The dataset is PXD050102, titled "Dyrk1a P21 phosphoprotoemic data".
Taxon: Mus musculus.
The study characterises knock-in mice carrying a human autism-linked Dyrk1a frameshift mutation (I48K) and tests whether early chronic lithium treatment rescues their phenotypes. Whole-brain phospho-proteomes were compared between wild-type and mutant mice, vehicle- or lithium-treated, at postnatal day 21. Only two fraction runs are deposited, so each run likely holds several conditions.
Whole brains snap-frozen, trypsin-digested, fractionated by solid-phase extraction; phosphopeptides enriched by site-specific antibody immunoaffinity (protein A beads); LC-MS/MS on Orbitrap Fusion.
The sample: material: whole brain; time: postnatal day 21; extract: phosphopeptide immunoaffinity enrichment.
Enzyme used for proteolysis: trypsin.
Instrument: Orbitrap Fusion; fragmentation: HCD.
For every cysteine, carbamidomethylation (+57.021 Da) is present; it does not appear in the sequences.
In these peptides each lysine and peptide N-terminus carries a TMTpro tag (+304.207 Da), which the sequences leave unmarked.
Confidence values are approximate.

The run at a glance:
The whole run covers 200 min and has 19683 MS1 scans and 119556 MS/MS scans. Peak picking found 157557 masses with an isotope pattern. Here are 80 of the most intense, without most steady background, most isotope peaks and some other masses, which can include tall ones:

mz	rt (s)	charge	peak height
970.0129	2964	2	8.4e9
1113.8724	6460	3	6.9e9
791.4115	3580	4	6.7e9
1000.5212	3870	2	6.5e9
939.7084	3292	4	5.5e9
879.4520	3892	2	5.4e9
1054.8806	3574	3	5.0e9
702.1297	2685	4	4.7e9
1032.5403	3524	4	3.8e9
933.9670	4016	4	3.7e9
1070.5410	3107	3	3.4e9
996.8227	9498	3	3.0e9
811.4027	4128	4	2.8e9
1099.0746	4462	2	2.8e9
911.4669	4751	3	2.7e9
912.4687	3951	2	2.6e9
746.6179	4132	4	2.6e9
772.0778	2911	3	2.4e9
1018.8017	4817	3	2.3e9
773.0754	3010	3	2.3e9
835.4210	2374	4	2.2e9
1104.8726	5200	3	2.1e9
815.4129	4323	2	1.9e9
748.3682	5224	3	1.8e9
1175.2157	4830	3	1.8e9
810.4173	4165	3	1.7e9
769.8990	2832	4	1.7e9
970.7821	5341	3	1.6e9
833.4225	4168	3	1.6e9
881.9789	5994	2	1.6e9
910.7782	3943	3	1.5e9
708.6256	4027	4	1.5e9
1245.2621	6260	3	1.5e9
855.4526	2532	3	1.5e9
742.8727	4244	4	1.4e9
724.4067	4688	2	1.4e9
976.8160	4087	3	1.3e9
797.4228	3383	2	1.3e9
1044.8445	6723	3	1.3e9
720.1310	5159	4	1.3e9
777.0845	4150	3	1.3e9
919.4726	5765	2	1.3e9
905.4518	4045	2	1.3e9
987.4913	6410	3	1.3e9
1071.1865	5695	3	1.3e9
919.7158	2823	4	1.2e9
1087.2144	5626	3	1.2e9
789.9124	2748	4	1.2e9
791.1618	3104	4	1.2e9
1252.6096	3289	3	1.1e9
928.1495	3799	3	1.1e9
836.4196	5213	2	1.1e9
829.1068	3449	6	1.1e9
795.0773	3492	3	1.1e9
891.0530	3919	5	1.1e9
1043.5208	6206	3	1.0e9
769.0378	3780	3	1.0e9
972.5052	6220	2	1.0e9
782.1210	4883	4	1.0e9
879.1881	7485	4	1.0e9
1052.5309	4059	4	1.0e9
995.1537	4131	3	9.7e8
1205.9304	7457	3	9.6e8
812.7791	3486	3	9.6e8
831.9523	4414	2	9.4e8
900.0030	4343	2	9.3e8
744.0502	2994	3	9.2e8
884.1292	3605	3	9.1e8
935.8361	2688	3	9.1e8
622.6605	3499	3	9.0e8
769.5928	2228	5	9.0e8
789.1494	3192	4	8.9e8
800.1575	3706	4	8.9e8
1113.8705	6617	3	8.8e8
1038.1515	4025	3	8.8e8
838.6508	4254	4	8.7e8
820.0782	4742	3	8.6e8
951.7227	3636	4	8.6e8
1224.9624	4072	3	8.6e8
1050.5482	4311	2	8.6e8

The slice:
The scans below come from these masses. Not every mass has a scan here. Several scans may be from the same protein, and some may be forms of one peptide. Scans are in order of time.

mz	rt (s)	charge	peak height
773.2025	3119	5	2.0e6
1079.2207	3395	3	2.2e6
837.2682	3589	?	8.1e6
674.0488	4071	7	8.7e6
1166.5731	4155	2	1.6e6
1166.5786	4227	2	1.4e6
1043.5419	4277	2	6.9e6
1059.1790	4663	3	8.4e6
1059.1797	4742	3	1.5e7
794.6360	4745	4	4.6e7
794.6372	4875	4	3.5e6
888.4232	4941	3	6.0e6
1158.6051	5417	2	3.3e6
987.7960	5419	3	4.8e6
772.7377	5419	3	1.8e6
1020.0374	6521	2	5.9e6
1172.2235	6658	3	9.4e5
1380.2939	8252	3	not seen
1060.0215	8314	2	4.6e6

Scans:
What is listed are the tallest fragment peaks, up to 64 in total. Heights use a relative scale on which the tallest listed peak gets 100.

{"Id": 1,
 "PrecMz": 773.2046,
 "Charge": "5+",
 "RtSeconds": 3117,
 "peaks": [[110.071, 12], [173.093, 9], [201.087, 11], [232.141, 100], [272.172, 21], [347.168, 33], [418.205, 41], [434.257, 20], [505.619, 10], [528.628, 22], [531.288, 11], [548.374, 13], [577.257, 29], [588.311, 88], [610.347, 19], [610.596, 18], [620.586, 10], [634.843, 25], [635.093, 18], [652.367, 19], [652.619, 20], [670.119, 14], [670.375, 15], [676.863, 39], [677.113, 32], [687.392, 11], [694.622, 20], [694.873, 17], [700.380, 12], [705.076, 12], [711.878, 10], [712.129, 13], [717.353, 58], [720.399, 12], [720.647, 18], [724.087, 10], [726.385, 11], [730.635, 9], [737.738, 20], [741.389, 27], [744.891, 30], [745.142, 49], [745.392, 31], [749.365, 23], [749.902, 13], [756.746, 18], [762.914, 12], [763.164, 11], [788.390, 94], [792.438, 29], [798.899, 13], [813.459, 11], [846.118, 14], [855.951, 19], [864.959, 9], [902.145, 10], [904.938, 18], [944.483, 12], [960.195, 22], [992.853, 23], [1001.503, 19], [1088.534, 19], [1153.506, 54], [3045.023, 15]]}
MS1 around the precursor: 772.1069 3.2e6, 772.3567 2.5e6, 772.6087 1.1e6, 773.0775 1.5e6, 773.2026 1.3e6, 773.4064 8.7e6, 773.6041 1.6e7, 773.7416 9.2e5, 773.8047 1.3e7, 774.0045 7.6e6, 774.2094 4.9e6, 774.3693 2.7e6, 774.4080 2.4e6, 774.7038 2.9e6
Fragment ions: 232.141 -> y2 +GR, 434.257 -> b1 +E, 505.619 -> b8(3+), 737.738 -> b11(3+) +S[Phospho]PK, 756.746 -> b12(3+) +G, 846.118 -> b16(3+), 902.145 -> b18(3+) +PA, 992.853 -> b22(3+), 792.438 -> b9-98(2+), 110.071 -> immonium H
Peptide: EPVGHKEES[Phospho]PKGPGGGPAASGGVAEGLANGR
Certainty: 85%
Alternative assignments: none of these (prob. 15%)
Source protein: Storkhead-box protein 2 (Stox2, Q499E5)

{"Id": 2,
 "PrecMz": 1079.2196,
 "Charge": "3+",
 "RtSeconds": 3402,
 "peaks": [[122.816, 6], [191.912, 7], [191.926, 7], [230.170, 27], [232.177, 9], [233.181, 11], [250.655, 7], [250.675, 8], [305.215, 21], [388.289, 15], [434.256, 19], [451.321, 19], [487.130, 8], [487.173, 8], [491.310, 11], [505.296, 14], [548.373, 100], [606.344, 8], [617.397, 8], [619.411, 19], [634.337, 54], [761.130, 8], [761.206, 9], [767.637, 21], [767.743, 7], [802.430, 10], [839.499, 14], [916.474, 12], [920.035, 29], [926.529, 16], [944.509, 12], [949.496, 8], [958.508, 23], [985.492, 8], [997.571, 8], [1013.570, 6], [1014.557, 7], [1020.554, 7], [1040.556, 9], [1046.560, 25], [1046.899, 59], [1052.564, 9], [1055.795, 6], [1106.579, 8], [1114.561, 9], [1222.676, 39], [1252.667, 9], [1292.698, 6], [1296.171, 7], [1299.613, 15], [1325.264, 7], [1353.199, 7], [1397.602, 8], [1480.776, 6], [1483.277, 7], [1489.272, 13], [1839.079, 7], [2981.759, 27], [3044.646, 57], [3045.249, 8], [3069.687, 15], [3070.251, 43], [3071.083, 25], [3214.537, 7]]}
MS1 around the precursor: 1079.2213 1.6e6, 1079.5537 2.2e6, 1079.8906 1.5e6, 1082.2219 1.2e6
Fragment ions: 451.321 -> y1 +K, 548.373 -> y2 +P, 619.411 -> y3 +A, 839.499 -> y5 +GY, 926.529 -> y6 +S, 997.571 -> y7 +A, 1222.676 -> y9 +PQ, 1839.079 -> y12 +PSK, 920.035 -> y12(2+), 434.256 -> b1 +E, 505.296 -> b2 +A, 634.337 -> b3 +E, 802.430 -> b5 +PA, 916.474 -> b6 +N, 1397.602 -> b10, 1252.667 -> y19-98(2+), 985.492 -> b7-98, 1299.613 -> b10-98, 958.508 -> b13-98(2+), 1106.579 -> b16-98(2+), 606.344 -> a3, 1046.560 -> precursor-98(3+), 617.397 -> PSK internal, 305.215 -> intact tag, 1046.899 -> precursor-98(3+)+i
Peptide: EAEPANS[Phospho]QGEPSKPQASGYAPK
Certainty: 99%
Source protein: Adenomatous polyposis coli protein (Apc, Q61315)

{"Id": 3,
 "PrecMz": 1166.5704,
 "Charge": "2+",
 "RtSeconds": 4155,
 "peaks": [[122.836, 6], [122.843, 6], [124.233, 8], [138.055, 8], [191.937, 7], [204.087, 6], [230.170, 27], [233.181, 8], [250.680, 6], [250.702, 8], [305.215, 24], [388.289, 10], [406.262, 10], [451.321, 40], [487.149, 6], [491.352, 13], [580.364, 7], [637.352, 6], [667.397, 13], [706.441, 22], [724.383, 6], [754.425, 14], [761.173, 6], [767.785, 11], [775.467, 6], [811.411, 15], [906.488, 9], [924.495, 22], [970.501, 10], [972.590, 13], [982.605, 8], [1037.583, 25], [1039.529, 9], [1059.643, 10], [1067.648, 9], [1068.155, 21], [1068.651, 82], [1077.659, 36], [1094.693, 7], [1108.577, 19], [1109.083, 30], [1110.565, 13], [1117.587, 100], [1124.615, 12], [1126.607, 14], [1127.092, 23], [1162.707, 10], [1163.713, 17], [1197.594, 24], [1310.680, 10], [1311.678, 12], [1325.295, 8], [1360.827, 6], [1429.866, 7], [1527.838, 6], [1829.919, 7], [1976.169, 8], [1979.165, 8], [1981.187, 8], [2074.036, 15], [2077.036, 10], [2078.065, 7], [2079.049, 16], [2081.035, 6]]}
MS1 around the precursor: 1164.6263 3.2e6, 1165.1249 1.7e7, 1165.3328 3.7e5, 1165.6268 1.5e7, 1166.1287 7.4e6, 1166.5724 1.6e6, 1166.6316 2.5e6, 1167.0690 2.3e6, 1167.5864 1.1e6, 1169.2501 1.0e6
Fragment ions: 451.321 -> y1 +K, 580.364 -> y2 +E, 667.397 -> y3 +S, 754.425 -> y4 +S, 970.501 -> y6 +SE, 406.262 -> b1 +T, 637.352 -> b4 +GSS, 724.383 -> b5 +S, 811.411 -> b6 +S, 924.495 -> b7 +I, 1037.583 -> b8 +L, 1124.615 -> b9 +S, 1039.529 -> y7-98, 1110.565 -> y8-98, 1197.594 -> y9-98, 1310.680 -> y10-98, 906.488 -> b7-18, 1117.587 -> precursor-98(2+), 305.215 -> intact tag, 1311.678 -> y10-98+i
Peptide: TGSSSSILSAS[Phospho]SESSEK
Certainty: 95%
Source protein: Adenomatous polyposis coli protein (Apc, Q61315)

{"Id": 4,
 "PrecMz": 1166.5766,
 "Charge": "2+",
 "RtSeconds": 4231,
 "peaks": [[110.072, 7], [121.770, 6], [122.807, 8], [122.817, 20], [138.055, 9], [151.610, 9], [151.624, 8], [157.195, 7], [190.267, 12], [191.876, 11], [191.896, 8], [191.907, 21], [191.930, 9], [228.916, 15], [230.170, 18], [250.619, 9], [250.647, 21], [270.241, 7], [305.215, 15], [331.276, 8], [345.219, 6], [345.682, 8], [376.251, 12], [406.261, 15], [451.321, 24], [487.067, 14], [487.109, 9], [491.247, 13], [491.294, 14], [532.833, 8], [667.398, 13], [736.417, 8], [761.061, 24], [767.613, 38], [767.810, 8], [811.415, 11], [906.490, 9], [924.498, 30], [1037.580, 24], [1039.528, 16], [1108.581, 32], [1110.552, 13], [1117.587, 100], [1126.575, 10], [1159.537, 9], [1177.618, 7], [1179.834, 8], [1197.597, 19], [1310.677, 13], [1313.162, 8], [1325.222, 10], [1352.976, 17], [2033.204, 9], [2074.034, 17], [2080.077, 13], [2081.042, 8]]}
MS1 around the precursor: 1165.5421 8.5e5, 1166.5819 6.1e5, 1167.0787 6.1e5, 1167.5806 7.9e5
Same precursor as scan 3. A modification may sit on another residue here, which would move the fragments between the two sites. The peaks in common include that scan's b1, b6, b7, b8, y1 and y3.
Fragment ions: 451.321 -> y1 +K, 667.398 -> y3 +SE, 406.261 -> b1 +T, 811.415 -> b6, 924.498 -> b7 +I, 1037.580 -> b8 +L, 736.417 -> y4-98, 1039.528 -> y7-98, 1110.552 -> y8-98, 1197.597 -> y9-98, 1310.677 -> y10-98, 906.490 -> b7-18, 1117.587 -> precursor-98(2+), 305.215 -> intact tag
Peptide: TGSSSSILSASSES[Phospho]SEK
Certainty: 85%
Alternative assignments: TGSSSSILSASS[Phospho]ESSEK (prob. 5%); TGSSSSILSAS[Phospho]SESSEK (prob. 5%)
The peaks do not settle the modification site.
Source protein: Adenomatous polyposis coli protein (Apc, Q61315)

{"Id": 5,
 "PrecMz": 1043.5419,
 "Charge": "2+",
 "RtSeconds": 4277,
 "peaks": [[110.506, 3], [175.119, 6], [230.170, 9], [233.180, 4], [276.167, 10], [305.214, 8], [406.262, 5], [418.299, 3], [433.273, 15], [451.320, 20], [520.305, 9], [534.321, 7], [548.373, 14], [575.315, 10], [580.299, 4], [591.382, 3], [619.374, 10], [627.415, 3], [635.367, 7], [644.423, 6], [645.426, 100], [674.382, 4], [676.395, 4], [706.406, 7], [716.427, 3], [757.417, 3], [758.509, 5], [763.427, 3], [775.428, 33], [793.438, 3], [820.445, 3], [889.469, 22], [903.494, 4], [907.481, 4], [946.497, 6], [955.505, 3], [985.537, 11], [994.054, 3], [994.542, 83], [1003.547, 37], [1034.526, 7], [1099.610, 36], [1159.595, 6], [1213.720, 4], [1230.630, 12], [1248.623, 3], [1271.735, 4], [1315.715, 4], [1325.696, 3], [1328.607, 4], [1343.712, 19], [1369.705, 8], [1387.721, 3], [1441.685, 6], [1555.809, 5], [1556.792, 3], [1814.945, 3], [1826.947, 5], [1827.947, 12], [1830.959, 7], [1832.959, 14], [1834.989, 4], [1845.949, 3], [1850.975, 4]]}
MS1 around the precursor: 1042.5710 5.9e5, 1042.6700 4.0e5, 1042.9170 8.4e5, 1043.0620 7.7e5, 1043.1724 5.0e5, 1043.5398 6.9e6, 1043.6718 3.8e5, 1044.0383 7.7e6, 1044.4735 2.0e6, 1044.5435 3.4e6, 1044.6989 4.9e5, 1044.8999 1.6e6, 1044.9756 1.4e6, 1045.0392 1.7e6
Fragment ions: 175.119 -> y1 +R, 276.167 -> y2 +T, 575.315 -> y5 +GLE, 674.382 -> y6 +V, 775.428 -> y7 +T, 903.494 -> y8 +Q, 1099.610 -> y10 +PV, 433.273 -> b1 +Q, 520.305 -> b2 +S, 619.374 -> b3 +V, 676.395 -> b4 +G, 763.427 -> b5 +S, 820.445 -> b6 +G, 757.417 -> y7-18, 985.537 -> y9-17, 1369.705 -> y14-98, 1555.809 -> y16-98, 889.469 -> b7-98, 591.382 -> a3, 994.542 -> precursor-98(2+), 1034.526 -> precursor-18(2+), 305.214 -> intact tag
Peptide: QSVGSGS[Phospho]PVQTVGLETR
Certainty: 90%
Source protein: Adenomatous polyposis coli protein (Apc, Q61315)

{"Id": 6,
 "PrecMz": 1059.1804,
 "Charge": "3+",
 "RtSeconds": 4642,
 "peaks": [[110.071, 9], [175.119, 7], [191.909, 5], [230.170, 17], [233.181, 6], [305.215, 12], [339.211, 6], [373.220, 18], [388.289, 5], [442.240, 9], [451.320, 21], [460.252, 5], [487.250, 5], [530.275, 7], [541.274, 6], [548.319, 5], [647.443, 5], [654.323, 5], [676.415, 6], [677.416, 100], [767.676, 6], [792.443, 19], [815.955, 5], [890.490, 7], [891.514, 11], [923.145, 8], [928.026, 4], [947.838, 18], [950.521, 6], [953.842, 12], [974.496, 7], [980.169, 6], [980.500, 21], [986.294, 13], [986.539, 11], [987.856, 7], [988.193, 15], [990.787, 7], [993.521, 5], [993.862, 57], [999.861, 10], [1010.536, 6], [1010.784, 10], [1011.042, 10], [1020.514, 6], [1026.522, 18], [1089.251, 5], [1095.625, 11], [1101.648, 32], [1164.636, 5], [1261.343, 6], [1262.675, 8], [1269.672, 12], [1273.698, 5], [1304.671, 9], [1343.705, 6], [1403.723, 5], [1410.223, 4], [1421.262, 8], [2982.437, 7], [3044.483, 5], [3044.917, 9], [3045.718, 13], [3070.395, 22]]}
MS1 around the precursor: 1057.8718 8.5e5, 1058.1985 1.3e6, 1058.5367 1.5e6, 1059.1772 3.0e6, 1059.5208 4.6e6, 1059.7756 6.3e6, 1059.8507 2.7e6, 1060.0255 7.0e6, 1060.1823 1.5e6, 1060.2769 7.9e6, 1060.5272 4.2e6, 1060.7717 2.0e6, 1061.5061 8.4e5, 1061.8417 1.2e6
Fragment ions: 175.119 -> y1 +R, 373.220 -> y3 +PT, 442.240 -> y4-98, 654.323 -> y6-98, 541.274 -> y10-98(2+), 1269.672 -> b18-98(2+), 1026.522 -> precursor-98(3+), 305.215 -> intact tag
Peptide: KLEESASFESLS[Phospho]PSSRPDS[Phospho]PTR
Certainty: 30%
Alternative assignments: KLEES[Phospho]ASFESLSPSSRPDS[Phospho]PTR (prob. 10%); KLEESASFES[Phospho]LSPSSRPDS[Phospho]PTR (prob. 5%); KLEESAS[Phospho]FESLSPSSRPDS[Phospho]PTR (prob. 5%); none of these (prob. 50%)
The peaks do not settle the modification site.
Source protein: Adenomatous polyposis coli protein (Apc, Q61315), if the peptide is right

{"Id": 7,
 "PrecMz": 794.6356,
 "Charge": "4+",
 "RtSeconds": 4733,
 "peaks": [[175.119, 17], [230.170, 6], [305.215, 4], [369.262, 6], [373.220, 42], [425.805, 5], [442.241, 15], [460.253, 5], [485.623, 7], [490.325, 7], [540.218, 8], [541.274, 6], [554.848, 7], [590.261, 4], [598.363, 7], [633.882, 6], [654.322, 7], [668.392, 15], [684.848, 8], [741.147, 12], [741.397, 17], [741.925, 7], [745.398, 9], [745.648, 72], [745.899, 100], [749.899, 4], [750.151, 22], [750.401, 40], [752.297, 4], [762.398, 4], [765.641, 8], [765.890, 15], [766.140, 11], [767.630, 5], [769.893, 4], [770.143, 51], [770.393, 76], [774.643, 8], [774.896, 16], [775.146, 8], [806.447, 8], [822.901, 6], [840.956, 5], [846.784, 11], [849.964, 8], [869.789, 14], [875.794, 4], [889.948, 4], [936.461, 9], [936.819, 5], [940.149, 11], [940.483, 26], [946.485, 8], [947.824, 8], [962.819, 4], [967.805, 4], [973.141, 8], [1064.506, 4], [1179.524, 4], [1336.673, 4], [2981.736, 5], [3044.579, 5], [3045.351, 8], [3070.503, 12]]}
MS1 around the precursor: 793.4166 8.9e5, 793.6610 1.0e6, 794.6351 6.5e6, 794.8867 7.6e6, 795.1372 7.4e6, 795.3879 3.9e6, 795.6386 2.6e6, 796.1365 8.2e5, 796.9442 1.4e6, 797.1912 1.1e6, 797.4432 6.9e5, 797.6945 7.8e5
Fragment ions: 175.119 -> y1 +R, 373.220 -> y3 +PT, 540.218 -> y4 +S[Phospho], 752.297 -> y6 +PD, 1179.524 -> y10, 590.261 -> y10(2+), 369.262 -> b1(2+) +K, 425.805 -> b2(2+) +L, 490.325 -> b3(2+) +E, 554.848 -> b4(2+) +E, 598.363 -> b5(2+) +S, 633.882 -> b6(2+) +A, 442.241 -> y4-98, 654.322 -> y6-98, 541.274 -> y10-98(2+), 684.848 -> y13-98(2+), 822.901 -> y15-98(2+), 668.392 -> b7-98(2+), 741.925 -> b8-98(2+), 806.447 -> b9-98(2+), 849.964 -> b10-98(2+), 889.948 -> b10-18(2+), 946.485 -> b11-18(2+), 770.143 -> precursor-98(4+), 305.215 -> intact tag, 770.393 -> precursor-98(4+)+i
Peptide: KLEESAS[Phospho]FESLSPSSRPDS[Phospho]PTR
Certainty: 98%
Source protein: Adenomatous polyposis coli protein (Apc, Q61315)

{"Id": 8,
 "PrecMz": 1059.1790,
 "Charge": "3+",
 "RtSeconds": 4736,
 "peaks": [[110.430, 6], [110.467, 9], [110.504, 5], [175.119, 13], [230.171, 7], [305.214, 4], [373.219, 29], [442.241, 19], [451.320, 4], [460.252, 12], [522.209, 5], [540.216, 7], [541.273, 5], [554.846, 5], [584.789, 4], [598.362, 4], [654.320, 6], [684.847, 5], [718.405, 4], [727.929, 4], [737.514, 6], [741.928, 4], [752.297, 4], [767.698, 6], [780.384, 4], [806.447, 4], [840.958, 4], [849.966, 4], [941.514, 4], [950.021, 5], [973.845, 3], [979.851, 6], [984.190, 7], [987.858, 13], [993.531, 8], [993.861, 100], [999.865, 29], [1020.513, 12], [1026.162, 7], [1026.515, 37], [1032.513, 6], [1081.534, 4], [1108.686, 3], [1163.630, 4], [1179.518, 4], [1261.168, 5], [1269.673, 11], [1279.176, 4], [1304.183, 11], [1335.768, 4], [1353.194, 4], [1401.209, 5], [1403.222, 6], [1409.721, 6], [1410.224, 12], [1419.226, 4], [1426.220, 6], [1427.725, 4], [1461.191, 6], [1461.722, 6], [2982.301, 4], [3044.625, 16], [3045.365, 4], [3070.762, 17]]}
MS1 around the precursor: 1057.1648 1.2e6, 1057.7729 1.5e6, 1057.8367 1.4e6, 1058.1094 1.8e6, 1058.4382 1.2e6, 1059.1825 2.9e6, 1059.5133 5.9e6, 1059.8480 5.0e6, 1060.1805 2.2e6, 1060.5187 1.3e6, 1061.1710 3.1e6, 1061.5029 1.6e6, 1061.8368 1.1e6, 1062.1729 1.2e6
The same neutral mass as scan 7, at another charge and at about the same time. The peaks in common include that scan's b4(2+), b5(2+), y1, y3, y4, y6 and y10.
Fragment ions: 175.119 -> y1 +R, 373.219 -> y3 +PT, 540.216 -> y4 +S[Phospho], 752.297 -> y6 +PD, 1179.518 -> y10, 737.514 -> b1 +K, 1108.686 -> b4 +LEE, 554.846 -> b4(2+), 598.362 -> b5(2+) +S, 442.241 -> y4-98, 522.209 -> y4-18, 654.320 -> y6-98, 1081.534 -> y10-98, 541.273 -> y10-98(2+), 584.789 -> y11-98(2+), 684.847 -> y13-98(2+), 1335.768 -> b7-98, 741.928 -> b8-98(2+), 806.447 -> b9-98(2+), 849.966 -> b10-98(2+), 950.021 -> b12-98(2+), 1163.630 -> b16-98(2+), 1269.673 -> b18-98(2+), 1026.515 -> precursor-98(3+), 305.214 -> intact tag
Peptide: KLEESAS[Phospho]FESLSPSSRPDS[Phospho]PTR
Certainty: 85%
Alternative assignments: KLEES[Phospho]ASFESLSPSSRPDS[Phospho]PTR (prob. 15%)
The peaks do not settle the modification site.
Source protein: Adenomatous polyposis coli protein (Apc, Q61315)

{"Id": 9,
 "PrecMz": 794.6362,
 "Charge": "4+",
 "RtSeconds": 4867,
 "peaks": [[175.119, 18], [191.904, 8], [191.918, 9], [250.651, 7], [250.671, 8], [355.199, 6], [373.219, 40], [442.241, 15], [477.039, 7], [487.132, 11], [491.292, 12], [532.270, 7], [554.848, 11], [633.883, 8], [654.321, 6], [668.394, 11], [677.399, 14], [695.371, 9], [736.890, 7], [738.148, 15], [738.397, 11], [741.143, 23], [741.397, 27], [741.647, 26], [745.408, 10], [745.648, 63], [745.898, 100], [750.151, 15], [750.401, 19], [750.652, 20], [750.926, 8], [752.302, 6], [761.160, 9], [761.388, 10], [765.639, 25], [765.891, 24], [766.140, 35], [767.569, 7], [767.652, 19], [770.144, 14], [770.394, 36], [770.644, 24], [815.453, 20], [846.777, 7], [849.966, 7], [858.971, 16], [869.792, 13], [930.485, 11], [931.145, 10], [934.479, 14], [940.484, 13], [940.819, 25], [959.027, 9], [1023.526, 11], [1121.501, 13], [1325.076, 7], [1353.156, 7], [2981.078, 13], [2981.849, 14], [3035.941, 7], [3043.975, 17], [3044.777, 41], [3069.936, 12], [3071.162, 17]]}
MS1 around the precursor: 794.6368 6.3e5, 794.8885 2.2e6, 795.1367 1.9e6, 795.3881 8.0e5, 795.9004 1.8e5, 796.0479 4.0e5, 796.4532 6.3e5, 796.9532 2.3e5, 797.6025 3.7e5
Fragment ions: 175.119 -> y1 +R, 373.219 -> y3 +PT, 752.302 -> y6 +PDS[Phospho], 554.848 -> b4(2+), 633.883 -> b6(2+) +SA, 677.399 -> b7(2+) +S, 750.926 -> b8(2+) +F, 815.453 -> b9(2+) +E, 858.971 -> b10(2+) +S, 959.027 -> b12(2+) +LS, 442.241 -> y4-98, 654.321 -> y6-98, 668.394 -> b7-18(2+), 849.966 -> b10-18(2+), 770.144 -> precursor-98(4+), 770.394 -> precursor-98(4+)+i, 770.644 -> precursor-98(4+)+2i
Peptide: KLEESASFESLSPSS[Phospho]RPDS[Phospho]PTR
Certainty: 45%
Alternative assignments: KLEESASFESLSPS[Phospho]SRPDS[Phospho]PTR (prob. 45%); KLEESASFESLS[Phospho]PSSRPDS[Phospho]PTR (prob. 10%)
The peaks do not settle the modification site.
Source protein: Adenomatous polyposis coli protein (Apc, Q61315)

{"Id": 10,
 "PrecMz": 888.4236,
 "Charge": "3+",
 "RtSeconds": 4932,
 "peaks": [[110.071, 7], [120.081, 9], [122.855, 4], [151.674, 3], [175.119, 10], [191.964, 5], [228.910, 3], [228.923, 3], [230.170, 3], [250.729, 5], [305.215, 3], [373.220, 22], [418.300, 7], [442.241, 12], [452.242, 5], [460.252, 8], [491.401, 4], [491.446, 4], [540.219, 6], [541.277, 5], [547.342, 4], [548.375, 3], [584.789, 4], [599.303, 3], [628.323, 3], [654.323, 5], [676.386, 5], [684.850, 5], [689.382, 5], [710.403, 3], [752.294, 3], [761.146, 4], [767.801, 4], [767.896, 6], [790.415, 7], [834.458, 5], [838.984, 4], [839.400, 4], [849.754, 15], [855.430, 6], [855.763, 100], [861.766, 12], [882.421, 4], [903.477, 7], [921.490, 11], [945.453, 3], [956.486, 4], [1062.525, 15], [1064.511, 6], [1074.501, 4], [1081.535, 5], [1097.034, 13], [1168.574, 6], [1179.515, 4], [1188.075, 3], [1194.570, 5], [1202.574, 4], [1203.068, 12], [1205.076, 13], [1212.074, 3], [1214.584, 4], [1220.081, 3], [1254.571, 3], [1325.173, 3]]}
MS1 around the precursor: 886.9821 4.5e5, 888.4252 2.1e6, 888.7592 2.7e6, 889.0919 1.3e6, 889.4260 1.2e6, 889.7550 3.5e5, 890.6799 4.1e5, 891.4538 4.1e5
Compared with scan 7, this peptide measures about 512.26 Da lighter. The peaks in common include that scan's y1, y3, y4, y6 and y10.
Fragment ions: 175.119 -> y1 +R, 373.220 -> y3 +PT, 540.219 -> y4 +S[Phospho], 752.294 -> y6 +PD, 1179.515 -> y10, 418.300 -> b1 +L, 547.342 -> b2 +E, 676.386 -> b3 +E, 834.458 -> b5 +SA, 921.490 -> b6 +S, 956.486 -> b15(2+), 1062.525 -> b17(2+) +PD, 442.241 -> y4-98, 654.323 -> y6-98, 1081.535 -> y10-98, 541.277 -> y10-98(2+), 1168.574 -> y11-98, 584.789 -> y11-98(2+), 684.850 -> y13-98(2+), 945.453 -> y18-98(2+), 1074.501 -> y20-98(2+), 903.477 -> b6-18, 1097.034 -> b18-98(2+), 855.763 -> precursor-98(3+), 882.421 -> precursor-18(3+), 120.081 -> immonium F, 305.215 -> intact tag
Peptide: LEESASFESLSPSSRPDS[Phospho]PTR
Certainty: 99%
Source protein: Adenomatous polyposis coli protein (Apc, Q61315)

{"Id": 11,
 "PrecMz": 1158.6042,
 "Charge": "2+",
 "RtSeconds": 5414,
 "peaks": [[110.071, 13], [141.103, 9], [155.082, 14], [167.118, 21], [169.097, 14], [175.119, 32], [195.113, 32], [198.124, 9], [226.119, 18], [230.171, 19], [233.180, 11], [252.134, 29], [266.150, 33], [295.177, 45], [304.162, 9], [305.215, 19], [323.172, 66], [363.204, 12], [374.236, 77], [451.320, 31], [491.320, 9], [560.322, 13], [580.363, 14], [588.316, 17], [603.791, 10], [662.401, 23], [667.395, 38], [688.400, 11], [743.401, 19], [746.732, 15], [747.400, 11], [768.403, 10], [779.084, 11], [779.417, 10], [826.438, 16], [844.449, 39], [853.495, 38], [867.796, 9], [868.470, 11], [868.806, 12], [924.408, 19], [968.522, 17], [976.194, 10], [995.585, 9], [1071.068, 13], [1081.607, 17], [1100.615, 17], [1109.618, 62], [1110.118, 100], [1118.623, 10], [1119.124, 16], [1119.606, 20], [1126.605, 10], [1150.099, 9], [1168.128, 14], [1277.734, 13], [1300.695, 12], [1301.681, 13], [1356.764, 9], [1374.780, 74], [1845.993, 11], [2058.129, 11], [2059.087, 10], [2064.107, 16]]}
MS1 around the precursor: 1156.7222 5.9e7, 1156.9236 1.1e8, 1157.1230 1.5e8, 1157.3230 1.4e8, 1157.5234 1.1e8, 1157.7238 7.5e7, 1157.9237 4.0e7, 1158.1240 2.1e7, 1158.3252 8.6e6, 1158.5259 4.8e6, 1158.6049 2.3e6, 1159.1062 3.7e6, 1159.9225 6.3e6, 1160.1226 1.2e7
Fragment ions: 451.320 -> y1 +K, 580.363 -> y2 +E, 667.395 -> y3 +S, 853.495 -> y5 +SV, 968.522 -> y6 +D, 1081.607 -> y7 +I, 1277.734 -> y9 +PV, 1374.780 -> y10 +P, 1356.764 -> y10-18, 743.401 -> b5-98, 844.449 -> b6-98, 924.408 -> b6-18, 1109.618 -> precursor-98(2+), 1150.099 -> precursor-17(2+), 305.215 -> intact tag, 1110.118 -> precursor-98(2+)+i
Peptide: S[Phospho]PTGNTPPVIDSVSEK
Certainty: 98%
Source protein: Adenomatous polyposis coli protein (Apc, Q61315)

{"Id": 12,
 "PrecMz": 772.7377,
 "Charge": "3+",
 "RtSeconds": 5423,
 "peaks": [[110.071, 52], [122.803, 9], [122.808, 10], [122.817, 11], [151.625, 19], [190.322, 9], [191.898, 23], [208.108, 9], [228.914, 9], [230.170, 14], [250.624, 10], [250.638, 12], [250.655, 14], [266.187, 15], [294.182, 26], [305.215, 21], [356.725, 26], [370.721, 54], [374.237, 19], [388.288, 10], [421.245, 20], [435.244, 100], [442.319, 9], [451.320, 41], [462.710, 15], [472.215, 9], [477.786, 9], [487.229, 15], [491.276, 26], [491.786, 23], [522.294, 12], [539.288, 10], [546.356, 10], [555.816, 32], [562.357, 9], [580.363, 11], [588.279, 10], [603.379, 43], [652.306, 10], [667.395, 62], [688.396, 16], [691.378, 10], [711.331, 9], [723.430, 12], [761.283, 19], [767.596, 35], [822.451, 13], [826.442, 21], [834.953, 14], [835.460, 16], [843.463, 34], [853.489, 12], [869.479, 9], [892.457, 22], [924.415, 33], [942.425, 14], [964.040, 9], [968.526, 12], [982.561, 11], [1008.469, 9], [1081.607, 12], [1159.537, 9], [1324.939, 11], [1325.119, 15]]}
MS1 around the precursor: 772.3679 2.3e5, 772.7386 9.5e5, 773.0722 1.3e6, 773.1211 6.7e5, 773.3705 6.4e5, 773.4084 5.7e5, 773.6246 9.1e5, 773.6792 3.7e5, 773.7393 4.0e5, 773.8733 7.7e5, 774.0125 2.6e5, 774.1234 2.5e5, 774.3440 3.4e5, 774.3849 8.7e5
Same neutral mass as scan 11, at another charge and at about the same time. Shared peaks include scan 11's y1, y2, y3, y5, y6 and y7.
Fragment ions: 451.320 -> y1 +K, 580.363 -> y2 +E, 667.395 -> y3 +S, 853.489 -> y5 +SV, 968.526 -> y6 +D, 1081.607 -> y7 +I, 472.215 -> b1 +S[Phospho], 942.425 -> b6, 562.357 -> y2-18, 652.306 -> b3-18, 924.415 -> b6-18, 305.215 -> intact tag
Peptide: S[Phospho]PTGNTPPVIDSVSEK
Certainty: 99%
Source protein: Adenomatous polyposis coli protein (Apc, Q61315)

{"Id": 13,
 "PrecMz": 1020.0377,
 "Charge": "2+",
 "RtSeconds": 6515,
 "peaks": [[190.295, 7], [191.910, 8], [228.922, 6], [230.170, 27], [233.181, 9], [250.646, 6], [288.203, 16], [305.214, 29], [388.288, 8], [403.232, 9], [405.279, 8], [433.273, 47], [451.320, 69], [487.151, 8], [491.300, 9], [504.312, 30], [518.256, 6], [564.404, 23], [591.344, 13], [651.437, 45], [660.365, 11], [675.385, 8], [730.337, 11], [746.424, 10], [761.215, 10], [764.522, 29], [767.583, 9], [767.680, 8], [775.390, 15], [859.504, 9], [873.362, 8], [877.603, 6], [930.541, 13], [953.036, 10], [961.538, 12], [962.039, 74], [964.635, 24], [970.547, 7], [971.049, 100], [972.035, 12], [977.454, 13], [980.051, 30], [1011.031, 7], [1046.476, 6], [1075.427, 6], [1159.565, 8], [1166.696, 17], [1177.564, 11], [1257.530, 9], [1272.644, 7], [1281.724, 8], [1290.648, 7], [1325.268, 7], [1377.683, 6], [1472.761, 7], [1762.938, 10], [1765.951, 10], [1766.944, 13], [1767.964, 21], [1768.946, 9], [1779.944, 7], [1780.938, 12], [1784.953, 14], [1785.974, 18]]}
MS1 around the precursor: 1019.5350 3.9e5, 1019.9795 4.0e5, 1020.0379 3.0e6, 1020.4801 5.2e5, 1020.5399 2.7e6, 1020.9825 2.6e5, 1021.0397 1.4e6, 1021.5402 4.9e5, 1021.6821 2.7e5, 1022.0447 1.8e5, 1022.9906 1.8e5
Fragment ions: 451.320 -> y1 +K, 564.404 -> y2 +L, 651.437 -> y3 +S, 764.522 -> y4 +L, 877.603 -> y5 +I, 964.635 -> y6 +S, 1166.696 -> y8 +SD, 1281.724 -> y9 +D, 433.273 -> b1 +Q, 504.312 -> b2 +A, 591.344 -> b3 +S, 873.362 -> b5 +S[Phospho]D, 1075.427 -> b7 +SD, 660.365 -> b4-98, 775.390 -> b5-98, 977.454 -> b7-98, 1177.564 -> b9-98, 1257.530 -> b9-18, 1290.648 -> b10-98, 1377.683 -> b11-98, 405.279 -> a1, 971.049 -> precursor-98(2+), 1011.031 -> precursor-18(2+), 305.214 -> intact tag
Peptide: QASS[Phospho]DSDSILSLK
Certainty: 98%
Source protein: Adenomatous polyposis coli protein (Apc, Q61315)

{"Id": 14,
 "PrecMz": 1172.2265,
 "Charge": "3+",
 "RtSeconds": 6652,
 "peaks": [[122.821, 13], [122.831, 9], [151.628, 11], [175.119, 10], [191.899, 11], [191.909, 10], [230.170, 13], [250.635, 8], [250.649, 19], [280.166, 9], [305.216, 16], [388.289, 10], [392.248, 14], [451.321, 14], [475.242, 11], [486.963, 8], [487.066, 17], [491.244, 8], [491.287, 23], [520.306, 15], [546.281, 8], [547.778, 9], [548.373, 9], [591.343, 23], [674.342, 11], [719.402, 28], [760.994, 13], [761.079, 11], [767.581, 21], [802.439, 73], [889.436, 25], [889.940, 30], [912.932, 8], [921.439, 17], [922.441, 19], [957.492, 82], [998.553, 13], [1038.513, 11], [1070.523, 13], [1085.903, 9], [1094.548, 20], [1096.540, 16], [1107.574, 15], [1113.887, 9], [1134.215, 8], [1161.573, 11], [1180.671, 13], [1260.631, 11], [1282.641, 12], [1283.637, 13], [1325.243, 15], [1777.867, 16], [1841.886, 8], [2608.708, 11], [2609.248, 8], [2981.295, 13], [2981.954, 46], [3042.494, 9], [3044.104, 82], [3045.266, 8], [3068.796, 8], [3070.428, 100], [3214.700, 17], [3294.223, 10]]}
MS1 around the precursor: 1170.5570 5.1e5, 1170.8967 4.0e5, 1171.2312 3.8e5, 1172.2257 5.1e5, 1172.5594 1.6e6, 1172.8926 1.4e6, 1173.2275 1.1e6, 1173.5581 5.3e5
Fragment ions: 175.119 -> y1 +R, 475.242 -> y4 +GGW, 546.281 -> y5 +A, 674.342 -> y6 +Q, 957.492 -> y9 +PSV, 1094.548 -> y10 +H, 547.778 -> y10(2+), 1282.641 -> y12 +ST, 1841.886 -> y17, 921.439 -> y17(2+), 392.248 -> b1 +S, 520.306 -> b2 +Q, 591.343 -> b3 +A, 719.402 -> b4 +Q, 1096.540 -> b7 +T[Phospho]PV, 1777.867 -> y17-64, 889.436 -> y17-64(2+), 912.932 -> y17-17(2+), 802.439 -> b5-98, 998.553 -> b7-98, 305.216 -> intact tag, 889.940 -> y17-64(2+)+i, 1283.637 -> y12+i
Peptide: SQAQT[Phospho]PVLS[Phospho]PSLPDM[Oxidation]SLSTHPSVQAGGWR
Certainty: 80%
Alternative assignments: SQAQT[Phospho]PVLSPS[Phospho]LPDM[Oxidation]SLSTHPSVQAGGWR (prob. 20%)
The peaks do not settle the modification site.
Source protein: Adenomatous polyposis coli protein (Apc, Q61315)

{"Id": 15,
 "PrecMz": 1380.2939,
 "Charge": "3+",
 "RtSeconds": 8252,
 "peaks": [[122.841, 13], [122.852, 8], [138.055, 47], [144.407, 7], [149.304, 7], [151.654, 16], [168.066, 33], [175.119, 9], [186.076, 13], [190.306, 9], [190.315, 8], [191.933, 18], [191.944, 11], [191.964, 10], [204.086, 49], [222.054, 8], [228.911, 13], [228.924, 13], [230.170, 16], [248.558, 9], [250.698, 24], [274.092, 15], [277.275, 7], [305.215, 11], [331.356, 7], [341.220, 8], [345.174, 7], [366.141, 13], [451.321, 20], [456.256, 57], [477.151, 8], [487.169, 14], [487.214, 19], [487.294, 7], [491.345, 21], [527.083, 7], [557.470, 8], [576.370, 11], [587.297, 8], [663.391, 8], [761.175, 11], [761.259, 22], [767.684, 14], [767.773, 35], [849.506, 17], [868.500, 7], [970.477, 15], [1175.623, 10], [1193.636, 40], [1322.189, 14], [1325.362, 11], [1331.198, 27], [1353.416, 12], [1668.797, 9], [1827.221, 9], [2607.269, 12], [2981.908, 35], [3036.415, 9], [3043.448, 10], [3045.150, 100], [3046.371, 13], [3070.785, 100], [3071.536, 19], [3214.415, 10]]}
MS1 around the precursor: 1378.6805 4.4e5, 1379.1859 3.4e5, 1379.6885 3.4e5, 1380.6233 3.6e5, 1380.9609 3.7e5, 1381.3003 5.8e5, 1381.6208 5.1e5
Fragment ions: 175.119 -> y1 +R, 456.256 -> y4 +PPS, 587.297 -> y5 +M, 970.477 -> y9, 576.370 -> b3 +SIA, 663.391 -> b4 +S, 849.506 -> b6 +SV, 1193.636 -> b9 +QSE, 1175.623 -> b9-18, 305.215 -> intact tag
Peptide: SIASSVQSEPCSGM[Oxidation]VSGIIS[Phospho]PSDLPDS[Phospho]PGQTMPPSR
Certainty: 20%
Alternative assignments: SIASSVQSEPCS[Phospho]GM[Oxidation]VSGIISPSDLPDS[Phospho]PGQTMPPSR (prob. 10%); SIASSVQSEPCSGM[Oxidation]VSGIISPS[Phospho]DLPDS[Phospho]PGQTMPPSR (prob. 10%); SIASSVQSEPCSGM[Oxidation]VS[Phospho]GIISPSDLPDS[Phospho]PGQTMPPSR (prob. 5%); none of these (prob. 55%)
The peaks do not settle the modification site.
Source protein: Adenomatous polyposis coli protein (Apc, Q61315), if the peptide is right

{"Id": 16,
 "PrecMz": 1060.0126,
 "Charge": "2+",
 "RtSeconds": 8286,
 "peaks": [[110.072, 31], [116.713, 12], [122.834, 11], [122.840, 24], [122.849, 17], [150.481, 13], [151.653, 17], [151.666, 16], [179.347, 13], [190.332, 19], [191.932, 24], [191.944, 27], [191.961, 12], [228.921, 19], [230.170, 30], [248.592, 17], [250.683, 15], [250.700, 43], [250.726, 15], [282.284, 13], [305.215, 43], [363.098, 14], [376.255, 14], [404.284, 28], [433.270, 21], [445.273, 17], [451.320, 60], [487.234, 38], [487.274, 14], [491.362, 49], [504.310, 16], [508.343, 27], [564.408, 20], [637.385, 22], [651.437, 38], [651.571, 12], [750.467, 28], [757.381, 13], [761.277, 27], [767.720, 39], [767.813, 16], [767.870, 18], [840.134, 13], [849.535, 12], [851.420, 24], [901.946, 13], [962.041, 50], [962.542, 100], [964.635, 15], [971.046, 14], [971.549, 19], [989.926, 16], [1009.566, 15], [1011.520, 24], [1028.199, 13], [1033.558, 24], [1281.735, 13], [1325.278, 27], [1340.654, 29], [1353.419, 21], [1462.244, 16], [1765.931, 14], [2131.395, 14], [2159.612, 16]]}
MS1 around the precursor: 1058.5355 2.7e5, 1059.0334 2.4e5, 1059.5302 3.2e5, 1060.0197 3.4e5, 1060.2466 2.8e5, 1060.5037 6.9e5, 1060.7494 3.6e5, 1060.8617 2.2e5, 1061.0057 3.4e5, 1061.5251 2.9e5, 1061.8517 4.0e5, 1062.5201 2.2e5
Compared with scan 13, the neutral mass is about 79.95 Da heavier. The peaks in common include that scan's b1, b2, y1, y2, y3, y6 and y9.
Fragment ions: 451.320 -> y1 +K, 564.408 -> y2 +L, 651.437 -> y3 +S, 964.635 -> y6 +SIL, 1281.735 -> y9 +DSD, 433.270 -> b1 +Q, 504.310 -> b2 +A, 305.215 -> intact tag
Peptide: QAS[Phospho]S[Phospho]DSDSILSLK
Certainty: 70%
Alternative assignments: QAS[Phospho]SDS[Phospho]DSILSLK (prob. 10%); QASS[Phospho]DS[Phospho]DSILSLK (prob. 10%)
The peaks do not settle the modification site.
Source protein: Adenomatous polyposis coli protein (Apc, Q61315)

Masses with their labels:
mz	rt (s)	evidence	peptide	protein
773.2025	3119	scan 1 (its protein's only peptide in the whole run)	EPVGHKEES[Phospho]PKGPGGGPAASGGVAEGLANGR	Stox2 (rests on one peptide)
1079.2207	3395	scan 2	EAEPANS[Phospho]QGEPSKPQASGYAPK	Apc
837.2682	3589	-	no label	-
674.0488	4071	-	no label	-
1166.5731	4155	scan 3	TGSSSSILSAS[Phospho]SESSEK	Apc
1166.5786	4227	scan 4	TGSSSSILSASSES[Phospho]SEK (site uncertain)	Apc
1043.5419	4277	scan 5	QSVGSGS[Phospho]PVQTVGLETR	Apc
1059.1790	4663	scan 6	KLEESASFESLS[Phospho]PSSRPDS[Phospho]PTR (only a guess)	Apc, if the peptide is right
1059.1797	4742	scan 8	KLEESAS[Phospho]FESLSPSSRPDS[Phospho]PTR (site uncertain)	Apc
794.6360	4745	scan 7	KLEESAS[Phospho]FESLSPSSRPDS[Phospho]PTR	Apc
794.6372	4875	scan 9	KLEESASFESLSPSS[Phospho]RPDS[Phospho]PTR (site uncertain)	Apc
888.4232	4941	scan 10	LEESASFESLSPSSRPDS[Phospho]PTR	Apc
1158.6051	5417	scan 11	S[Phospho]PTGNTPPVIDSVSEK	Apc
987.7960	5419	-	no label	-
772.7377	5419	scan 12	S[Phospho]PTGNTPPVIDSVSEK	Apc
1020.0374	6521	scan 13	QASS[Phospho]DSDSILSLK	Apc
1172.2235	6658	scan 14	SQAQT[Phospho]PVLS[Phospho]PSLPDM[Oxidation]SLSTHPSVQAGGWR (site uncertain)	Apc
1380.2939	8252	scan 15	SIASSVQSEPCSGM[Oxidation]VSGIIS[Phospho]PSDLPDS[Phospho]PGQTMPPSR (only a guess)	Apc, if the peptide is right
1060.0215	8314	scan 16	QAS[Phospho]S[Phospho]DSDSILSLK (site uncertain)	Apc

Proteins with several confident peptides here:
- Scans 2, 3, 4, 5, 7, 8, 9, 10, 11, 12, 13, 14 and 16: 8 peptides of Adenomatous polyposis coli protein (Apc, Q61315). These scans cover residues 1988-2009, 2127-2139, 2455-2505, 2567-2583, 2674-2689 and 2707-2723 of its 2845 residues. Scans 6 and 15 may belong here too.